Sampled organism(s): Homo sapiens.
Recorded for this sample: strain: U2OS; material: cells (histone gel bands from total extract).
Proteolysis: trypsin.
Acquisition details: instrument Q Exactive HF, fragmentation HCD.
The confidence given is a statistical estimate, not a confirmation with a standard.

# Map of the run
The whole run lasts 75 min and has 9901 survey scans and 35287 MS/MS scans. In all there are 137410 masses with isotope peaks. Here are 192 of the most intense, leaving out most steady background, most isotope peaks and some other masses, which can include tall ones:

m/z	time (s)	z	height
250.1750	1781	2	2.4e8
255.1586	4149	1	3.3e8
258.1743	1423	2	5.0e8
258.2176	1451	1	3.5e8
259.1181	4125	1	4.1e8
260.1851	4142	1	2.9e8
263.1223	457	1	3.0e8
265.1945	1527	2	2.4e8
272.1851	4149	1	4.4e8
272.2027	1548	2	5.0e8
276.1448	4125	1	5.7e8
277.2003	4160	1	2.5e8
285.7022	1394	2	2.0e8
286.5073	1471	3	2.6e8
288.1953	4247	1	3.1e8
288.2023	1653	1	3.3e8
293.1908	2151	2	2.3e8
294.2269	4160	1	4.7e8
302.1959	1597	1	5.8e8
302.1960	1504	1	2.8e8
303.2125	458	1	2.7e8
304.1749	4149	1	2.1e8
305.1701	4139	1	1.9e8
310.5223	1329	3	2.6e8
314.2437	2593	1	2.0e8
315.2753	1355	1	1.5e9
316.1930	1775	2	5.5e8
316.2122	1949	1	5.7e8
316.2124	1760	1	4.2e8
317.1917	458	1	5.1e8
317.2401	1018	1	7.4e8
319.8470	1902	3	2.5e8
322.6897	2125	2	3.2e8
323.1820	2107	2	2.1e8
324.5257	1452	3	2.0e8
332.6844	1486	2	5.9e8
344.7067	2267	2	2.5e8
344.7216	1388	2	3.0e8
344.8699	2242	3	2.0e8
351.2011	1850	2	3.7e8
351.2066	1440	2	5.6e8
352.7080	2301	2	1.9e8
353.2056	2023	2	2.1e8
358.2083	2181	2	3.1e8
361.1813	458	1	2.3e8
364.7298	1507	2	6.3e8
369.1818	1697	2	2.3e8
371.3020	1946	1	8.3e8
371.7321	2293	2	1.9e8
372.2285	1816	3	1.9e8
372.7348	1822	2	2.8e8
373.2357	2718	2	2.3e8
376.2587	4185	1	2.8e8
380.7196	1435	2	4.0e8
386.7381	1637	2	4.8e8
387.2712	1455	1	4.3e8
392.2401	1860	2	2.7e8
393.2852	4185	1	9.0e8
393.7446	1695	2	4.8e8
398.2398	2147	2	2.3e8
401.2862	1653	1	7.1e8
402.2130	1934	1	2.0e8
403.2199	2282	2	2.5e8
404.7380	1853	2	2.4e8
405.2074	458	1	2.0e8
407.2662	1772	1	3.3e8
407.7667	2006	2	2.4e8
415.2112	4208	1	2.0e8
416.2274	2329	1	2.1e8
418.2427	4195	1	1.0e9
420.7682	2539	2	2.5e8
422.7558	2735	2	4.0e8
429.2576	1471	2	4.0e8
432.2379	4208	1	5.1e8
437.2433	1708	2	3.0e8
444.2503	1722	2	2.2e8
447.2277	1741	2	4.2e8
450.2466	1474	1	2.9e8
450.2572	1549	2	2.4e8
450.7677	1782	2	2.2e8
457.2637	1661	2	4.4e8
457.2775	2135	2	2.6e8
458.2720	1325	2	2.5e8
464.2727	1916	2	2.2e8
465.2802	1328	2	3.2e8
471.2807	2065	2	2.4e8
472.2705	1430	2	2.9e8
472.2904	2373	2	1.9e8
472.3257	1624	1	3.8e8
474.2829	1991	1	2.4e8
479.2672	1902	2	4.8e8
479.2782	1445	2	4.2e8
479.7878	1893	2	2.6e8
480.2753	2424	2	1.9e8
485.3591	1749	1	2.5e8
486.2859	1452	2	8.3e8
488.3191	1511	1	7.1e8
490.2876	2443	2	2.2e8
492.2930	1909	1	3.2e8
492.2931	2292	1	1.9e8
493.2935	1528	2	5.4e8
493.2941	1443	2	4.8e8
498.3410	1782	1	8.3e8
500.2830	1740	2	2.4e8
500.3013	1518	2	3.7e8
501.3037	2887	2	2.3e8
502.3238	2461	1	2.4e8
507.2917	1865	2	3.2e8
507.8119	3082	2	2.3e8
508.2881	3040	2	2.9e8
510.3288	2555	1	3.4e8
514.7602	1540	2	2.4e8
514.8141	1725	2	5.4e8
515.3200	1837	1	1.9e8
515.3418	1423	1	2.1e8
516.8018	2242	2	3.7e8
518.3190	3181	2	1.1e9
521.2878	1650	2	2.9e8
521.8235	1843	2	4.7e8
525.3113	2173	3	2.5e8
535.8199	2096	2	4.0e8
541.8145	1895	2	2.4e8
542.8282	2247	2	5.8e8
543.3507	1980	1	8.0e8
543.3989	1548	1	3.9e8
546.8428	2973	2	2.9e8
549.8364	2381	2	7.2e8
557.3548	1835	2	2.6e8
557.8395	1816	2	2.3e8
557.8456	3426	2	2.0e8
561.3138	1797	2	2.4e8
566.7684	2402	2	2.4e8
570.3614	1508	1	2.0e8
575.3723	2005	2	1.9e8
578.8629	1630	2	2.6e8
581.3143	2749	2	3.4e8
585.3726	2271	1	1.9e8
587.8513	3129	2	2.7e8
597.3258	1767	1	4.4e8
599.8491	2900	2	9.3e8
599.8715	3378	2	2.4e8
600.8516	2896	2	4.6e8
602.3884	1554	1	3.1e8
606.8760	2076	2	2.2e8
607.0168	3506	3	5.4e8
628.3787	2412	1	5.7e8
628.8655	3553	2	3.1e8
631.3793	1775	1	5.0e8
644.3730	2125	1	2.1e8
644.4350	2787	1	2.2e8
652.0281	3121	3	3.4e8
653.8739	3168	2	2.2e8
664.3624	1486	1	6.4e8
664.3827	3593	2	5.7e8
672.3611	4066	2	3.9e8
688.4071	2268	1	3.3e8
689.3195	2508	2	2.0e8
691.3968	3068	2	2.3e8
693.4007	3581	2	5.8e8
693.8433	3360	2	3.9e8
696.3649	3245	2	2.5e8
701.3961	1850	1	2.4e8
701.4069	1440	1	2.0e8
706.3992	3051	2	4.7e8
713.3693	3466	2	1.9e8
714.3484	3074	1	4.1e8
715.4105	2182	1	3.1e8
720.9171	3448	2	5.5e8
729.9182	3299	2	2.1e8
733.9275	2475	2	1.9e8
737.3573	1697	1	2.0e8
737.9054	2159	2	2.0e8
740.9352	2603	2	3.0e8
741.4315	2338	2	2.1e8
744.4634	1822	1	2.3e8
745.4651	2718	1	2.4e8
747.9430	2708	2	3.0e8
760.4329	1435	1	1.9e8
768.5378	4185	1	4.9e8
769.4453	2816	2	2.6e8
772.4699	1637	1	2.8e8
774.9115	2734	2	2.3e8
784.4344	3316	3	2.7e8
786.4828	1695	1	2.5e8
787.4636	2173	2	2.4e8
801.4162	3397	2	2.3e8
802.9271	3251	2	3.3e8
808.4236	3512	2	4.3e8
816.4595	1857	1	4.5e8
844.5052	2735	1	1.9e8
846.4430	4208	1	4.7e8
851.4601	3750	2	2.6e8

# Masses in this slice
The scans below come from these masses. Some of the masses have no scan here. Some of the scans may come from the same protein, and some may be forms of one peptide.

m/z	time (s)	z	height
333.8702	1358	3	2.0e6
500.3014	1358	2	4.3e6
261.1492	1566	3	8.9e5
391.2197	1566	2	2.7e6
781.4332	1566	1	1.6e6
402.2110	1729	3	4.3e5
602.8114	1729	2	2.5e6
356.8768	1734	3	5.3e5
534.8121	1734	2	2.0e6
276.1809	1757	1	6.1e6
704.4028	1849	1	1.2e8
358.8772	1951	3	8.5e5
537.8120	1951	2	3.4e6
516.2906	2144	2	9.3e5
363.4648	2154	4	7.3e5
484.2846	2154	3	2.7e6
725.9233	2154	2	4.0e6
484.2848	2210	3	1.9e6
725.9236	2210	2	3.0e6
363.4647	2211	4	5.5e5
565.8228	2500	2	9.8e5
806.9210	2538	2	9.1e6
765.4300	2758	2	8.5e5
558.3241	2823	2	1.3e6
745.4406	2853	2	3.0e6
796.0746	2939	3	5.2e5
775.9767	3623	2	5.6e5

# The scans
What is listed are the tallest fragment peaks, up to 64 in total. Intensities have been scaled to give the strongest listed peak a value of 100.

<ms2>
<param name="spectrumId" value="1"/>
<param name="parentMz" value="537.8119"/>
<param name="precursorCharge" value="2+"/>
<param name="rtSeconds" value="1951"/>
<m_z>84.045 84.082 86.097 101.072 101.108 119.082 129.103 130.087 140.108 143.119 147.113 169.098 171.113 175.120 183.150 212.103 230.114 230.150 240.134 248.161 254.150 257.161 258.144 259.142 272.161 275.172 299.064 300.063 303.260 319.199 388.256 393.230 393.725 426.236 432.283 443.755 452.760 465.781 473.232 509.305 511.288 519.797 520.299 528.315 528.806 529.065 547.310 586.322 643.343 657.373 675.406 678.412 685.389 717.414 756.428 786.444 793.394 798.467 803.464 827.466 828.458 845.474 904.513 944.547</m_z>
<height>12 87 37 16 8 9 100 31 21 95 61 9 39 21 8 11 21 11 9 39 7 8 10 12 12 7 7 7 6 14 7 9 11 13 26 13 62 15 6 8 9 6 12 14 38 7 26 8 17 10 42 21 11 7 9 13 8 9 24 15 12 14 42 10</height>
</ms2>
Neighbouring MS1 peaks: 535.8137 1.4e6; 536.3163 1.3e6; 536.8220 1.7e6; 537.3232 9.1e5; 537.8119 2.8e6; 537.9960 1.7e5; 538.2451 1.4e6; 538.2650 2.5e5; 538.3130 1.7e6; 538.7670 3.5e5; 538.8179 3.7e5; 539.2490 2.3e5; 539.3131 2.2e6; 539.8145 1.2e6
Best match: GLTQKDLATK [99%]
Protein: Endothelial differentiation-related factor 1 (EDF1, O60869)
Marked peaks:
147.11 → y1
248.16 → y2
319.20 → y3
432.28 → y4
547.31 → y5
675.41 → y6
803.46 → y7
904.51 → y8
452.76 → y8++
509.31 → y9++
171.11 → b2
272.16 → b3
528.32 → b5
643.34 → b6
756.43 → b7
827.47 → b8
129.10 → y1-H2O
130.09 → y1-NH3
230.15 → y2-H2O
786.44 → y7-NH3
393.23 → y7-H2O++
393.73 → y7-NH3++
443.76 → y8-H2O++
254.15 → b3-H2O
511.29 → b5-NH3
143.12 → a2
528.81 → p-H2O++
212.10 → int. TQ-H2O
230.11 → int. TQ
257.16 → int. QK
84.05 → imm(Q-NH3)
84.08 → imm(K-NH3)
86.10 → imm(L/I)
101.07 → imm(Q)
101.11 → imm(K)

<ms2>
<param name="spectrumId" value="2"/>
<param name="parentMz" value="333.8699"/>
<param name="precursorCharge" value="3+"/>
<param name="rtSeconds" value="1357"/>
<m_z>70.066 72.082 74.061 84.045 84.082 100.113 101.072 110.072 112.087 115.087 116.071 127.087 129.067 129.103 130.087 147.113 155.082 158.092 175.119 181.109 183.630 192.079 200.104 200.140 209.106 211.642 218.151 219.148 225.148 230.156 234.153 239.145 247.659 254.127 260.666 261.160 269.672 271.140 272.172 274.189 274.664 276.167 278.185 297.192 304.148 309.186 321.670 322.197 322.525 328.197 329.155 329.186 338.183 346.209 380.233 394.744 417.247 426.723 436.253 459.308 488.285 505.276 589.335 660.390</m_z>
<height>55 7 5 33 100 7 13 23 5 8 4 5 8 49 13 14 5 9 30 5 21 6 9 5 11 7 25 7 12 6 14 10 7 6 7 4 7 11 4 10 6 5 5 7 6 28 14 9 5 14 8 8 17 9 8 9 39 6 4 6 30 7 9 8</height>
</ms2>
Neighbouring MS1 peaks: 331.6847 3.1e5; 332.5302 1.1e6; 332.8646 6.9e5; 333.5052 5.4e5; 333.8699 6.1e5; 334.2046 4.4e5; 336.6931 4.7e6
Best match: KKGPTAAQAK [99%]
Protein: Endothelial differentiation-related factor 1 (EDF1, O60869)
Marked peaks:
147.11 → y1
74.06 → y1++
218.15 → y2
346.21 → y3
417.25 → y4
488.29 → y5
589.34 → y6
436.25 → y9++
129.10 → b2++
130.09 → y1-NH3
200.14 → y2-H2O
329.19 → y3-NH3
297.19 → b3-NH3
247.66 → b5-H2O++
328.20 → p-NH3+++
271.14 → int. AAQ
70.07 → imm(P)
84.05 → imm(Q-NH3)
84.08 → imm(K-NH3)
101.07 → imm(Q)

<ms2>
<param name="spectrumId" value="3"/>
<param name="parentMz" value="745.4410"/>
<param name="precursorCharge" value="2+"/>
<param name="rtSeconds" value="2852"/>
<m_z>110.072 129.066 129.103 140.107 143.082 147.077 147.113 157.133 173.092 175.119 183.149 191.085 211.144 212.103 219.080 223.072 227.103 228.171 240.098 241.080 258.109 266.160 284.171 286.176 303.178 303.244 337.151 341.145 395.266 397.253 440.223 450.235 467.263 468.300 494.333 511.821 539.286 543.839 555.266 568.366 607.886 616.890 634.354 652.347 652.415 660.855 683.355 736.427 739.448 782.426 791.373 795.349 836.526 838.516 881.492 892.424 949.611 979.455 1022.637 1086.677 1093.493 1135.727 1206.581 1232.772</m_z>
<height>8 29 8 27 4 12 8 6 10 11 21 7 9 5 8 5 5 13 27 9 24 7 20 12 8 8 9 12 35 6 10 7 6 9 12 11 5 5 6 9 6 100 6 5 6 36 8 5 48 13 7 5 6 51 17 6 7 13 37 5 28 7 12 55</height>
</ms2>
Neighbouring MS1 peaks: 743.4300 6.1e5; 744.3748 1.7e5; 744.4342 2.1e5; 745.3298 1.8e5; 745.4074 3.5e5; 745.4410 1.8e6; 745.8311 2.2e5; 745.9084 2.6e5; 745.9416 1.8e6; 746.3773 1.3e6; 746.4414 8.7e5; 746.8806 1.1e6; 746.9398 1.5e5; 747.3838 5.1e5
Best match: no reliable match
Part of the spectrum fits: TALINSTGEEVAMR [z=2] - b2 173.09, y1 175.12, b3 286.18, y7 791.37, y8 892.42, y9 979.46, y10 1093.49, y11 1206.58

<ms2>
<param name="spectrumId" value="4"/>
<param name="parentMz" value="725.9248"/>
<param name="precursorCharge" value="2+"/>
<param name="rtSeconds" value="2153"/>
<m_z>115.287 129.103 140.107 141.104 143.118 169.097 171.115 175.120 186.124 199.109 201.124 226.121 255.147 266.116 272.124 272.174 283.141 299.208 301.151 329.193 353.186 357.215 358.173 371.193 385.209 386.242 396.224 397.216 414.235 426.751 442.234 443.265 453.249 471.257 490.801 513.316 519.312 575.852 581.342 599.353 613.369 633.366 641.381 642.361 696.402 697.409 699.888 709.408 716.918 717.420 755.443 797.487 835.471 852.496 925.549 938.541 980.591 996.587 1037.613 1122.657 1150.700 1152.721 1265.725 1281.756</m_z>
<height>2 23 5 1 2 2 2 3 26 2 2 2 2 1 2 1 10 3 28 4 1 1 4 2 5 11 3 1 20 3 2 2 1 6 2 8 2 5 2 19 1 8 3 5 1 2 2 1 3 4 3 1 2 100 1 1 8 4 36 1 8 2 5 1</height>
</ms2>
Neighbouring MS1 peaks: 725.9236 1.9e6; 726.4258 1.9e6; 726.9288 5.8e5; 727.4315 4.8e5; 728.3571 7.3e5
Best match: GKDIGKPIEK[Propionyl]GPR [90%]
Protein: Endothelial differentiation-related factor 1 (EDF1, O60869)
Marked peaks:
175.12 → y1
272.17 → y2
329.19 → y3
513.32 → y4
642.36 → y5
755.44 → y6
852.50 → y7
426.75 → y7++
980.59 → y8
490.80 → y8++
1037.61 → y9
519.31 → y9++
1150.70 → y10
575.85 → y10++
1265.73 → y11
633.37 → y11++
697.41 → y12++
186.12 → b2
301.15 → b3
414.24 → b4
471.26 → b5
599.35 → b6
696.40 → b7
938.54 → b9
1122.66 → b10
255.15 → y2-NH3
835.47 → y7-NH3
169.10 → b2-NH3
283.14 → b3-H2O
396.22 → b4-H2O
453.25 → b5-H2O
581.34 → b6-H2O
386.24 → a4
443.27 → a5
716.92 → p-H2O++
143.12 → int. IG-CO
171.12 → int. IG
299.21 → int. IGK
353.19 → int. EK[Propionyl]G-H2O
357.22 → int. KDI
371.19 → int. EK[Propionyl]G
717.42 → p-H2O++ iso1

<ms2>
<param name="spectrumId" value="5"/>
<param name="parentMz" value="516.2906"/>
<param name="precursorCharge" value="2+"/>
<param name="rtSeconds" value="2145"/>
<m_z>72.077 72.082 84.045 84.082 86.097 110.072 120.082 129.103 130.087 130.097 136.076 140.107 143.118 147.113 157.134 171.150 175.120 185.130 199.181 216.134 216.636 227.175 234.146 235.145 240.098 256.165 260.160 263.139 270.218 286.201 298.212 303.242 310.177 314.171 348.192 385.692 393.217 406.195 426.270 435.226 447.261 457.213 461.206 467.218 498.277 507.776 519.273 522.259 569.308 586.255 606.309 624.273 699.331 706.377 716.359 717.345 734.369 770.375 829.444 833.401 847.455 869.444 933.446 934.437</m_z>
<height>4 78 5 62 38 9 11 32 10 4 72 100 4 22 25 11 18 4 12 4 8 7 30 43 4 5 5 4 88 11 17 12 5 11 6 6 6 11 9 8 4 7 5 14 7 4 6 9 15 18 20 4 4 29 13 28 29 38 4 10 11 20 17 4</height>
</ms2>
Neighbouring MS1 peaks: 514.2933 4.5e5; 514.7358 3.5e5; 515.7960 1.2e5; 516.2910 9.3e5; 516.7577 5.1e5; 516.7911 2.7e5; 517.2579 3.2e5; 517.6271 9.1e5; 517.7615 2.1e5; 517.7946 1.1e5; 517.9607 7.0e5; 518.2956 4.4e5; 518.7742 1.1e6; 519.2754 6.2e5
Best match: K[Propionyl]IQSLGDSK [90%]
Protein: Alanine--tRNA ligase, cytoplasmic (AARS1, P49588)
Marked peaks:
147.11 → y1
234.15 → y2
406.20 → y4
519.27 → y5
606.31 → y6
734.37 → y7
847.46 → y8
298.21 → b2
426.27 → b3
129.10 → y1-H2O
130.09 → y1-NH3
216.13 → y2-H2O
716.36 → y7-H2O
717.35 → y7-NH3
829.44 → y8-H2O
157.13 → a1
270.22 → a2
507.78 → p-NH3++
84.05 → imm(Q-NH3)
84.08 → imm(K-NH3)
86.10 → imm(L/I)

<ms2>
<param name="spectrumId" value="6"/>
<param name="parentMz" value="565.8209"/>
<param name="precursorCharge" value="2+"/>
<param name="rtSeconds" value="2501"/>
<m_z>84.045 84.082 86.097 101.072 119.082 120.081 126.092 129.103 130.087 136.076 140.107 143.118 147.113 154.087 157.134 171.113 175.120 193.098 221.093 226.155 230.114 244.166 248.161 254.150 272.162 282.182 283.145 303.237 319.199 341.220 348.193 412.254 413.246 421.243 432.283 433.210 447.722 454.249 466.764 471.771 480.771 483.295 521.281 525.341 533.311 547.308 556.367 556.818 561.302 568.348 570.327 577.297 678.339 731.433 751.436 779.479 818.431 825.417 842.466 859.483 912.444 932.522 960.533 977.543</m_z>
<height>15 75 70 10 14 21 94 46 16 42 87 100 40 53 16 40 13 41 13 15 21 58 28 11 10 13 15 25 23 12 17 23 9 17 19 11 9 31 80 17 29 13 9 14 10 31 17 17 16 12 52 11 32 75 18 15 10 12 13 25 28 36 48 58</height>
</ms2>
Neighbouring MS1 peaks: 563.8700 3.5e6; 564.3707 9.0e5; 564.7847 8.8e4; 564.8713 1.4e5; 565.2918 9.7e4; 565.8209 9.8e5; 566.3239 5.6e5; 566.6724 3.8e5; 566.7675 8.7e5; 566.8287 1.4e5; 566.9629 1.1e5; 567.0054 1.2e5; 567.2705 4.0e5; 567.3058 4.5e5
Against scan 1, this peptide measures about 56.02 Da heavier. Recurring here: scan 1's b2, b3, y1, y2, y3, y4 and y5. Shifted by that mass, divided by the ion's charge: that scan's y6 to 731.43, y7 to 859.48, y8 to 960.53, y8++ to 480.77.
Best match: GLTQK[Propionyl]DLATK [90%]
Protein: Endothelial differentiation-related factor 1 (EDF1, O60869)
Marked peaks:
147.11 → y1
248.16 → y2
319.20 → y3
432.28 → y4
547.31 → y5
731.43 → y6
859.48 → y7
960.53 → y8
480.77 → y8++
171.11 → b2
272.16 → b3
129.10 → y1-H2O
130.09 → y1-NH3
842.47 → y7-NH3
421.24 → y7-H2O++
471.77 → y8-H2O++
254.15 → b3-H2O
143.12 → a2
244.17 → a3
556.82 → p-H2O++
84.05 → imm(Q-NH3)
84.08 → imm(K-NH3)
86.10 → imm(L/I)
101.07 → imm(Q)

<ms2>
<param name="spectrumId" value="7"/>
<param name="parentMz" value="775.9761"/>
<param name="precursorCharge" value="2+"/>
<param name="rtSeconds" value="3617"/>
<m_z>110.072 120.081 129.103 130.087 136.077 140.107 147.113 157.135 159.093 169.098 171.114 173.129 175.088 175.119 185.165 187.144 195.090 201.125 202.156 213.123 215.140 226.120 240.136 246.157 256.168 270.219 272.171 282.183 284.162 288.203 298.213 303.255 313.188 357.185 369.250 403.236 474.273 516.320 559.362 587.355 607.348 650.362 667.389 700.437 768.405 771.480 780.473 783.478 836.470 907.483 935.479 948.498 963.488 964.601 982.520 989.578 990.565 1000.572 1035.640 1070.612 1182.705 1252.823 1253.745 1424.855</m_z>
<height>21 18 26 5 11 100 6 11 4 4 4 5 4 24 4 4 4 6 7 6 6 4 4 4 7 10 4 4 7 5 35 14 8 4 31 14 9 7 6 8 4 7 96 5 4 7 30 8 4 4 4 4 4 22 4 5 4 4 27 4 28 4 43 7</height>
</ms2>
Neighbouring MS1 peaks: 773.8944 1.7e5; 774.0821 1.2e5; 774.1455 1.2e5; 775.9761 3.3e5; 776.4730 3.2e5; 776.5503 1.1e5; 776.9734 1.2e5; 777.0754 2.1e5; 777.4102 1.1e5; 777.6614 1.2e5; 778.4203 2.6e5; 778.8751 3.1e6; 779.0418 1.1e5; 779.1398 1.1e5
Best match: LK[Propionyl]AFAK[Propionyl]LPPNALR [90%]
Protein: Enoyl-CoA delta isomerase 2 (ECI2, O75521)
Marked peaks:
175.12 → y1
288.20 → y2
667.39 → y6
780.47 → y7
964.60 → y8
1035.64 → y9
1182.71 → y10
1253.75 → y11
298.21 → b2
369.25 → b3
516.32 → b4
587.36 → b5
771.48 → b6
650.36 → y6-NH3
270.22 → a2
559.36 → a5
256.17 → int. K[Propionyl]A
403.24 → int. K[Propionyl]AF
474.27 → int. K[Propionyl]AFA
120.08 → imm(F)

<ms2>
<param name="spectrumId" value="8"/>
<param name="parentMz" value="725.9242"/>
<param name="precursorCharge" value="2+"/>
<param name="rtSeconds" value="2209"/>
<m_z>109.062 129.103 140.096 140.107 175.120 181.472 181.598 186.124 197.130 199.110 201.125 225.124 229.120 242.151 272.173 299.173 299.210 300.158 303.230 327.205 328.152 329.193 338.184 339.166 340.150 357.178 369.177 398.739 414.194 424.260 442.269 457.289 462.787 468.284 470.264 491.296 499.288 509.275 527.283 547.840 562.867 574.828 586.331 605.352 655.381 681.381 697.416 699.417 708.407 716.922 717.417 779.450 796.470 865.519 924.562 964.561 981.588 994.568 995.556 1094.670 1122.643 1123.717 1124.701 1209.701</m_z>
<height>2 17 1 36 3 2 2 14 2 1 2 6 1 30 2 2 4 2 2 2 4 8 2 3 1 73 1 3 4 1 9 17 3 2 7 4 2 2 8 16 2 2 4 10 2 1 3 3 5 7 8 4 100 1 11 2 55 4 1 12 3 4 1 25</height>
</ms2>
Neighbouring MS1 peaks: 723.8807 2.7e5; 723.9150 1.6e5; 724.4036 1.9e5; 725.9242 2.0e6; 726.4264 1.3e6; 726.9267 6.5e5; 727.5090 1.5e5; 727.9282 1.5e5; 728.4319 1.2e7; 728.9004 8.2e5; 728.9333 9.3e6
The same precursor as scan 4. A modification may sit on another residue here, which would move the fragments between the two sites. Recurring here: scan 4's b10, y1, y2, y3 and y12++.
Best match: GK[Propionyl]DIGKPIEKGPR [90%]
Protein: Endothelial differentiation-related factor 1 (EDF1, O60869)
Marked peaks:
175.12 → y1
272.17 → y2
329.19 → y3
457.29 → y4
586.33 → y5
699.42 → y6
796.47 → y7
398.74 → y7++
924.56 → y8
462.79 → y8++
981.59 → y9
491.30 → y9++
1094.67 → y10
547.84 → y10++
1209.70 → y11
605.35 → y11++
697.42 → y12++
242.15 → b2
357.18 → b3
470.26 → b4
527.28 → b5
655.38 → b6
865.52 → b8
994.57 → b9
1122.64 → b10
779.45 → y7-NH3
964.56 → y9-NH3
225.12 → b2-NH3
339.17 → b3-H2O
340.15 → b3-NH3
509.28 → b5-H2O
424.26 → b8-H2O++
442.27 → a4
499.29 → a5
716.92 → p-H2O++
717.42 → p-NH3++
186.12 → int. GK
201.13 → int. DI-CO
229.12 → int. DI
299.21 → int. IGK
300.16 → int. K[Propionyl]D
468.28 → int. KPIE

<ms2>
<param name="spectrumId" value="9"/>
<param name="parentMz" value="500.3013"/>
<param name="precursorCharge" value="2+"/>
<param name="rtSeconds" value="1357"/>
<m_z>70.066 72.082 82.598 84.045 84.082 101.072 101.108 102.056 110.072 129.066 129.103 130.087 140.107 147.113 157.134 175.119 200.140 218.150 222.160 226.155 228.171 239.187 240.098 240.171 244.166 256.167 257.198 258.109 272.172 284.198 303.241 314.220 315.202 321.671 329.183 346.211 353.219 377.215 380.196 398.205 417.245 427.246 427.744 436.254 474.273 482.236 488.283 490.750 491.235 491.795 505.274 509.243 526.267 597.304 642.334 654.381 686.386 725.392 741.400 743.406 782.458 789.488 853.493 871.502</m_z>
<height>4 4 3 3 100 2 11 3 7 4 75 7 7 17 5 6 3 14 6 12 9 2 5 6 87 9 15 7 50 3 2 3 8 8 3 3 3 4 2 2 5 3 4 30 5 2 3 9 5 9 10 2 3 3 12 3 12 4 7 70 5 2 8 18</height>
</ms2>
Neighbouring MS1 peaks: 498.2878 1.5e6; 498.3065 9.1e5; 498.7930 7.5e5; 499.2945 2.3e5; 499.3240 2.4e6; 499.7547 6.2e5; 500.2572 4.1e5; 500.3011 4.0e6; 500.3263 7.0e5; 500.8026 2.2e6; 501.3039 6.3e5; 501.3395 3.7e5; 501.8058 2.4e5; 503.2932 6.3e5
The same neutral mass as scan 2, at another charge and at about the same time. Shared peaks include that scan's y1, y2, y3, y4, y5 and y9++.
Best match: KKGPTAAQAK [99%]
Protein: Endothelial differentiation-related factor 1 (EDF1, O60869)
Marked peaks:
147.11 → y1
218.15 → y2
346.21 → y3
417.25 → y4
488.28 → y5
686.39 → y7
743.41 → y8
871.50 → y9
436.25 → y9++
257.20 → b2
314.22 → b3
782.46 → b8
853.49 → b9
427.25 → b9++
129.10 → y1-H2O
130.09 → y1-NH3
200.14 → y2-H2O
329.18 → y3-NH3
725.39 → y8-H2O
427.74 → y9-NH3++
239.19 → b2-H2O
240.17 → b2-NH3
101.11 → a1
491.80 → p-NH3++
70.07 → imm(P)
84.05 → imm(Q-NH3)
84.08 → imm(K-NH3)
101.07 → imm(Q)

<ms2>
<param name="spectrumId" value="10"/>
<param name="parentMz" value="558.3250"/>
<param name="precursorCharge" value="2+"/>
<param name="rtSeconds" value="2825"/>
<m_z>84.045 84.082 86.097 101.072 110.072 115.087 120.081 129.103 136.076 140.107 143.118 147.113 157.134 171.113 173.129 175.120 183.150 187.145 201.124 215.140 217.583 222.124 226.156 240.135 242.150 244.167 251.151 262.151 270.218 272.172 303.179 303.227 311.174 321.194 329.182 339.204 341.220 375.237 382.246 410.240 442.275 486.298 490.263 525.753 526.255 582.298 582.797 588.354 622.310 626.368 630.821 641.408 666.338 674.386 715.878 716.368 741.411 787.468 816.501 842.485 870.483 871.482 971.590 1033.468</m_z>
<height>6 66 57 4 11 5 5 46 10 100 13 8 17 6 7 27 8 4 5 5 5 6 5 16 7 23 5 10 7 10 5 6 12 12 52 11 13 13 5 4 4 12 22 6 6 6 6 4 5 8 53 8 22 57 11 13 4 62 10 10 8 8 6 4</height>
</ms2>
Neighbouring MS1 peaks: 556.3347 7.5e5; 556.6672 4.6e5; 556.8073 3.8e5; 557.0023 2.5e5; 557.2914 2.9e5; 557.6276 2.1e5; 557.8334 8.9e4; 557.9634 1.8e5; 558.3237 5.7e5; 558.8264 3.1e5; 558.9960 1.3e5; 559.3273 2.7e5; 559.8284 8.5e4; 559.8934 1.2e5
Best match: SGK[Propionyl]LK[Propionyl]DLSR [90%]
Protein: Fatty acid synthase (FASN, P49327)
Marked peaks:
175.12 → y1
262.15 → y2
375.24 → y3
490.26 → y4
674.39 → y5
787.47 → y6
971.59 → y7
486.30 → y7++
329.18 → b3
741.41 → b6
311.17 → b3-H2O
86.10 → imm(L/I)

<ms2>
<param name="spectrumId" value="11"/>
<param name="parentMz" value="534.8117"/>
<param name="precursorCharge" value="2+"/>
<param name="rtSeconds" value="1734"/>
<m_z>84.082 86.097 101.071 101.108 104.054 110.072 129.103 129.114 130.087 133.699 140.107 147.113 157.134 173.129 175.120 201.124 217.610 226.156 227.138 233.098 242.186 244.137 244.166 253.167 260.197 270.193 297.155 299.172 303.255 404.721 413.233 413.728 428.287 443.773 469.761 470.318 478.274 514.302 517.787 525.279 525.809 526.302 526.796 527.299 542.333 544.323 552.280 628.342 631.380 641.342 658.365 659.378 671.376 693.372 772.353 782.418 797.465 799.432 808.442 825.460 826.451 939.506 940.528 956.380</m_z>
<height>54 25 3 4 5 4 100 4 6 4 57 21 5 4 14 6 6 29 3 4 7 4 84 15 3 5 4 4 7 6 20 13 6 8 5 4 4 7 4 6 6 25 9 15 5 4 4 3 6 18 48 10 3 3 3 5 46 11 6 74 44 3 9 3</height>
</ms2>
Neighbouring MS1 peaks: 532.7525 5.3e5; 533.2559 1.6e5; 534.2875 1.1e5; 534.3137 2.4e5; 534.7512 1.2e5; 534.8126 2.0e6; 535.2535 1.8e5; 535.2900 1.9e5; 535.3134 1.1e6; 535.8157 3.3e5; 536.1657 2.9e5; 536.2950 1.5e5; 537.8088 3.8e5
Best match: LRQENK[Propionyl]PK [90%]
Protein: Abscission/NoCut checkpoint regulator (ZFYVE19, Q96K21)
Marked peaks:
147.11 → y1
244.17 → y2
428.29 → y3
542.33 → y4
671.38 → y5
799.43 → y6
478.27 → y7++
270.19 → b2
527.30 → b4
641.34 → b5
825.46 → b6
413.23 → b6++
129.10 → y1-H2O
130.09 → y1-NH3
226.16 → y2-H2O
227.14 → y2-NH3
469.76 → y7-NH3++
253.17 → b2-NH3
808.44 → b6-NH3
404.72 → b6-NH3++
797.47 → a6
525.81 → p-H2O++
526.30 → p-NH3++
84.08 → imm(K-NH3)
86.10 → imm(L/I)
101.07 → imm(Q)
101.11 → imm(K)
129.11 → imm(R)

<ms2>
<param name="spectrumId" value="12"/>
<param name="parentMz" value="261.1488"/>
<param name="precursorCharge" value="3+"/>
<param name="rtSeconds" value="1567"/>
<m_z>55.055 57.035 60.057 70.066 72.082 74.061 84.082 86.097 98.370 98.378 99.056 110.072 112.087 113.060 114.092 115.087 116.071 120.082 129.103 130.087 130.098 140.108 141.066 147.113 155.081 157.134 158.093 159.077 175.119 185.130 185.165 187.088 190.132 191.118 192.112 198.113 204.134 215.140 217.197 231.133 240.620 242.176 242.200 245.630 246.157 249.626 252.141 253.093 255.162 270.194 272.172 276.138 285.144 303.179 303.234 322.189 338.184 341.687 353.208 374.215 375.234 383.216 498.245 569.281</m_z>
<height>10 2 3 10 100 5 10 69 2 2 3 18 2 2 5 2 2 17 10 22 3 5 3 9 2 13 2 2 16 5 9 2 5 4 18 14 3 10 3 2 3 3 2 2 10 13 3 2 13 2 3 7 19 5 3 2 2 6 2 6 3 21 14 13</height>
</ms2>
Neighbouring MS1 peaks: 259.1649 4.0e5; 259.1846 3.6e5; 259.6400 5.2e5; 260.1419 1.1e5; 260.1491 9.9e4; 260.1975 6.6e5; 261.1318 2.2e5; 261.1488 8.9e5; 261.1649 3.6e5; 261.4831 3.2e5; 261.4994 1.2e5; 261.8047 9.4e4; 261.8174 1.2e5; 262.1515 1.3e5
Best match: VLADHAR [99%]
Protein: Alanine--tRNA ligase, cytoplasmic (AARS1, P49588)
Marked peaks:
175.12 → y1
246.16 → y2
383.22 → y3
192.11 → y3++
498.25 → y4
249.63 → y4++
569.28 → y5
285.14 → y5++
341.69 → y6++
158.09 → y1-NH3
240.62 → y4-H2O++
276.14 → y5-H2O++
185.17 → a2
157.13 → int. LA-CO
185.13 → int. LA
253.09 → int. DH
72.08 → imm(V)
86.10 → imm(L/I)
110.07 → imm(H)
112.09 → imm(R-NH3)

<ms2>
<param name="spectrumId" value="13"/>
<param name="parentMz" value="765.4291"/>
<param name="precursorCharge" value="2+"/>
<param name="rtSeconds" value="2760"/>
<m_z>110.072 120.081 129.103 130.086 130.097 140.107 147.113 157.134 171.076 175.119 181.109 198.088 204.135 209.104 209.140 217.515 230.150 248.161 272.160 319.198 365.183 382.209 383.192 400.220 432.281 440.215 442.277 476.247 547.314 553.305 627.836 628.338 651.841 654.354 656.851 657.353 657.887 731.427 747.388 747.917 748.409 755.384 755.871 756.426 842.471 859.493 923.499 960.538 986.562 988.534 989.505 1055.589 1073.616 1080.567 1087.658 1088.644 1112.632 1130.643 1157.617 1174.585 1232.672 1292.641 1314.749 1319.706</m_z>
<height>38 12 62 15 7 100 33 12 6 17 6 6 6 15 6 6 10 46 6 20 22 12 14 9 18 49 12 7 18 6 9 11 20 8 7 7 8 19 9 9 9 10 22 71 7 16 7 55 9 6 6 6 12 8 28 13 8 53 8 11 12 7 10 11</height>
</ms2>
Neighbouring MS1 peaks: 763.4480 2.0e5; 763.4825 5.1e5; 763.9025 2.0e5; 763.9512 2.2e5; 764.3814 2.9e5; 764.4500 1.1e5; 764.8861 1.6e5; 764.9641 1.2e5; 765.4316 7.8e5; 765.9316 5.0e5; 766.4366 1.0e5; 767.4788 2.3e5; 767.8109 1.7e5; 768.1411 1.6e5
Compared with scan 6, this peptide measures about 399.22 Da heavier. The peaks in common include that scan's y1, y2, y3, y4, y5, y6, y7 and y8.
Best match: QSK[Propionyl]GLTQK[Propionyl]DLATK [90%]
Protein: Endothelial differentiation-related factor 1 (EDF1, O60869)
Marked peaks:
147.11 → y1
248.16 → y2
319.20 → y3
432.28 → y4
547.31 → y5
731.43 → y6
859.49 → y7
960.54 → y8
1073.62 → y9
1130.64 → y10
657.89 → y11++
400.22 → b3
129.10 → y1-H2O
130.09 → y1-NH3
230.15 → y2-H2O
842.47 → y7-NH3
1112.63 → y10-H2O
198.09 → b2-H2O
382.21 → b3-H2O
383.19 → b3-NH3
440.22 → b4-NH3
553.31 → b5-NH3
654.35 → b6-NH3
1080.57 → b9-H2O
756.43 → p-H2O++
272.16 → int. SK[Propionyl]

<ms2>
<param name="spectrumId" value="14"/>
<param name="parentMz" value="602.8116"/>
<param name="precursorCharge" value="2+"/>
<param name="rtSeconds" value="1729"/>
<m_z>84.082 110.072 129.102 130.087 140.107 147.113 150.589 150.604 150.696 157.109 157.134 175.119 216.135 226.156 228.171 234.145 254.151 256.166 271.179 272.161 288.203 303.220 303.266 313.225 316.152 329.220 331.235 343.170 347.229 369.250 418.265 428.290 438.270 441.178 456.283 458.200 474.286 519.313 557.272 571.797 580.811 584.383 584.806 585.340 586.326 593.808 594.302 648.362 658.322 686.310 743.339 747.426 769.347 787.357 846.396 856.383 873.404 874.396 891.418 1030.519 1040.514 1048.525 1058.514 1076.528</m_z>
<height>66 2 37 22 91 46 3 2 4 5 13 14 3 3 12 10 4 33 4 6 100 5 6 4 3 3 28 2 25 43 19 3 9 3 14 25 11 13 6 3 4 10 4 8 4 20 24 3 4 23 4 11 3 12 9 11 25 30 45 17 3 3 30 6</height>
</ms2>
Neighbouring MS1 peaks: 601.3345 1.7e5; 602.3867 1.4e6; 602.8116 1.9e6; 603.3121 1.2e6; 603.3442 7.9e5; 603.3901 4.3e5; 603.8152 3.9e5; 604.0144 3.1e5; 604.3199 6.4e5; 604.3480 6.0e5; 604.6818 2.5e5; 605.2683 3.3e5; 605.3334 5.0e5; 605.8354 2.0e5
Best match: RGEDVETSK[Propionyl]K [90%]
Protein: Endothelial differentiation-related factor 1 (EDF1, O60869)
Marked peaks:
147.11 → y1
331.24 → y2
418.27 → y3
519.31 → y4
648.36 → y5
747.43 → y6
1048.53 → y9
343.17 → b3
458.20 → b4
557.27 → b5
686.31 → b6
787.36 → b7
874.40 → b8
1058.51 → b9
129.10 → y1-H2O
130.09 → y1-NH3
313.23 → y2-H2O
1030.52 → y9-H2O
441.18 → b4-NH3
769.35 → b7-H2O
856.38 → b8-H2O
1040.51 → b9-H2O
846.40 → a8
593.81 → p-H2O++
594.30 → p-NH3++
84.08 → imm(K-NH3)

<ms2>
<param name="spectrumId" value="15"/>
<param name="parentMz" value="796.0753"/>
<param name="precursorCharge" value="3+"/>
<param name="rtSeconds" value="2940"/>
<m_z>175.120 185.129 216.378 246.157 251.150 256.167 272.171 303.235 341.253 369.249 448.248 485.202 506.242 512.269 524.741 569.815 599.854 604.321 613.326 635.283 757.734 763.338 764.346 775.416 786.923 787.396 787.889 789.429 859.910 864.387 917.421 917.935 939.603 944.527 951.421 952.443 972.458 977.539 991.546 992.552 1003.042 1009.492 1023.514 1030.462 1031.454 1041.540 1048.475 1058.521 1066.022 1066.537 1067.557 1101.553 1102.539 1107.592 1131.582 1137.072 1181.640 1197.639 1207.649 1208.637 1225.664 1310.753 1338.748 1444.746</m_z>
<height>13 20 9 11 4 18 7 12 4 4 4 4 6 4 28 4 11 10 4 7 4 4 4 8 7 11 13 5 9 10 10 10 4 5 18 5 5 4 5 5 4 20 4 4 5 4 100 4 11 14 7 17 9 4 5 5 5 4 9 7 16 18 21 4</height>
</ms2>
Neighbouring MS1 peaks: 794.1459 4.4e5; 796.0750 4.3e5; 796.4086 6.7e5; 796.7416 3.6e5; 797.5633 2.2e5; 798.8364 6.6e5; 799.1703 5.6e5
Best match: LAALK[Propionyl]DERQGSIPSTQEMEAR [90%]
Protein: Abscission/NoCut checkpoint regulator (ZFYVE19, Q96K21)
Marked peaks:
175.12 → y1
246.16 → y2
506.24 → y4
635.28 → y5
763.34 → y6
864.39 → y7
951.42 → y8
1048.48 → y9
524.74 → y9++
859.91 → y15++
917.42 → y16++
1009.49 → y17++
1066.02 → y18++
1101.55 → y19++
1137.07 → y20++
185.13 → b2
256.17 → b3
369.25 → b4
569.82 → b10++
1225.66 → b11
613.33 → b11++
1338.75 → b12
1030.46 → y9-H2O
1031.45 → y9-NH3
1207.65 → b11-H2O
1208.64 → b11-NH3
604.32 → b11-H2O++
341.25 → a4
1310.75 → a12

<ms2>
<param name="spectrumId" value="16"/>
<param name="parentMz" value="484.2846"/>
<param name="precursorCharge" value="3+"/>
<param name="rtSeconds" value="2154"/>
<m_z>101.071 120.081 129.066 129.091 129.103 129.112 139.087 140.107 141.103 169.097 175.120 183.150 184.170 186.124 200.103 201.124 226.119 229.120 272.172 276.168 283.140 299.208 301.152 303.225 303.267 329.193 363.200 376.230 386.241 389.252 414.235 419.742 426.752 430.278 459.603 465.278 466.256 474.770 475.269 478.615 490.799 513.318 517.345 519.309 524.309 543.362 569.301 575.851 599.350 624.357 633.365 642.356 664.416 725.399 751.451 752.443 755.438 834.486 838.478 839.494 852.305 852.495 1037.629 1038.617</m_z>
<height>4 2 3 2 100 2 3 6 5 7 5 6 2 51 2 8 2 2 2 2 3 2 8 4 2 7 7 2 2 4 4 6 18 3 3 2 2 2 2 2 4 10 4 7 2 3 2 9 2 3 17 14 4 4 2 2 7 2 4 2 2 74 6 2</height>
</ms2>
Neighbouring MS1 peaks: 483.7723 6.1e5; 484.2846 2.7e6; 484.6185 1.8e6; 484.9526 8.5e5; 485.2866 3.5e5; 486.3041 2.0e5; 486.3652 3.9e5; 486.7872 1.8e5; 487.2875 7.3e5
The same neutral mass as scan 8, in a different charge state. A modification may sit on another residue here, which would move the fragments between the two sites. Recurring here: scan 8's y1, y2 and y3.
Best match: GKDIGKPIEK[Propionyl]GPR [90%]
Protein: Endothelial differentiation-related factor 1 (EDF1, O60869)
Marked peaks:
175.12 → y1
272.17 → y2
329.19 → y3
513.32 → y4
642.36 → y5
755.44 → y6
852.50 → y7
426.75 → y7++
490.80 → y8++
519.31 → y9++
575.85 → y10++
633.37 → y11++
465.28 → y12+++
186.12 → b2
301.15 → b3
414.24 → b4
599.35 → b6
834.49 → y7-H2O
169.10 → b2-NH3
283.14 → b3-H2O
386.24 → a4
201.12 → int. DI-CO
229.12 → int. DI
299.21 → int. IGK
524.31 → int. PIEK[Propionyl]
129.11 → imm(R)

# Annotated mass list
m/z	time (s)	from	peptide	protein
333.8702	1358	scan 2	KKGPTAAQAK	EDF1
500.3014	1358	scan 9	KKGPTAAQAK	EDF1
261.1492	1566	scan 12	VLADHAR	AARS1
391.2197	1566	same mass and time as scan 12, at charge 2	VLADHAR	AARS1
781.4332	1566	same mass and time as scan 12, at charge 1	VLADHAR	AARS1
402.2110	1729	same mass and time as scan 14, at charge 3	RGEDVETSK[Propionyl]K	EDF1
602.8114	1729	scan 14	RGEDVETSK[Propionyl]K	EDF1
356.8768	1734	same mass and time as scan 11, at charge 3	LRQENK[Propionyl]PK	ZFYVE19
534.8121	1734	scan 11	LRQENK[Propionyl]PK	ZFYVE19
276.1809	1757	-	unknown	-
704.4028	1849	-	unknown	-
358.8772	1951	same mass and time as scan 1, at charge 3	GLTQKDLATK	EDF1
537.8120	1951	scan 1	GLTQKDLATK	EDF1
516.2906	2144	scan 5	K[Propionyl]IQSLGDSK	AARS1
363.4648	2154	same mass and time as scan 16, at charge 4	GKDIGKPIEK[Propionyl]GPR	EDF1
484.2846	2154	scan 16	GKDIGKPIEK[Propionyl]GPR	EDF1
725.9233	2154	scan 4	GKDIGKPIEK[Propionyl]GPR	EDF1
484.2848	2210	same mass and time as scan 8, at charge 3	GK[Propionyl]DIGKPIEKGPR	EDF1
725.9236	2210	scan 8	GK[Propionyl]DIGKPIEKGPR	EDF1
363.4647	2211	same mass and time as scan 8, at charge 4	GK[Propionyl]DIGKPIEKGPR	EDF1
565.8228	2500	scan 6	GLTQK[Propionyl]DLATK	EDF1
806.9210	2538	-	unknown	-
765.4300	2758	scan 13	QSK[Propionyl]GLTQK[Propionyl]DLATK	EDF1
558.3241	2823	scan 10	SGK[Propionyl]LK[Propionyl]DLSR	FASN
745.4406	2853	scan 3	unknown	-
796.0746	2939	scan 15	LAALK[Propionyl]DERQGSIPSTQEMEAR	ZFYVE19
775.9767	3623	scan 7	LK[Propionyl]AFAK[Propionyl]LPPNALR	ECI2

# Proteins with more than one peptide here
- Scans 1, 2, 4, 6, 8, 9, 13, 14 and 16: 5 peptides of Endothelial differentiation-related factor 1 (EDF1, O60869). These scans cover residues 14-23, 34-43, 86-98 and 134-146 of its 148 residues.
- Scans 5 and 12: 2 peptides of Alanine--tRNA ligase, cytoplasmic (AARS1, P49588). These scans cover residues 297-303 and 396-404 of its 968 residues.
- Scans 11 and 15: 2 peptides of Abscission/NoCut checkpoint regulator (ZFYVE19, Q96K21). These scans cover residues 184-191 and 203-223 of its 471 residues.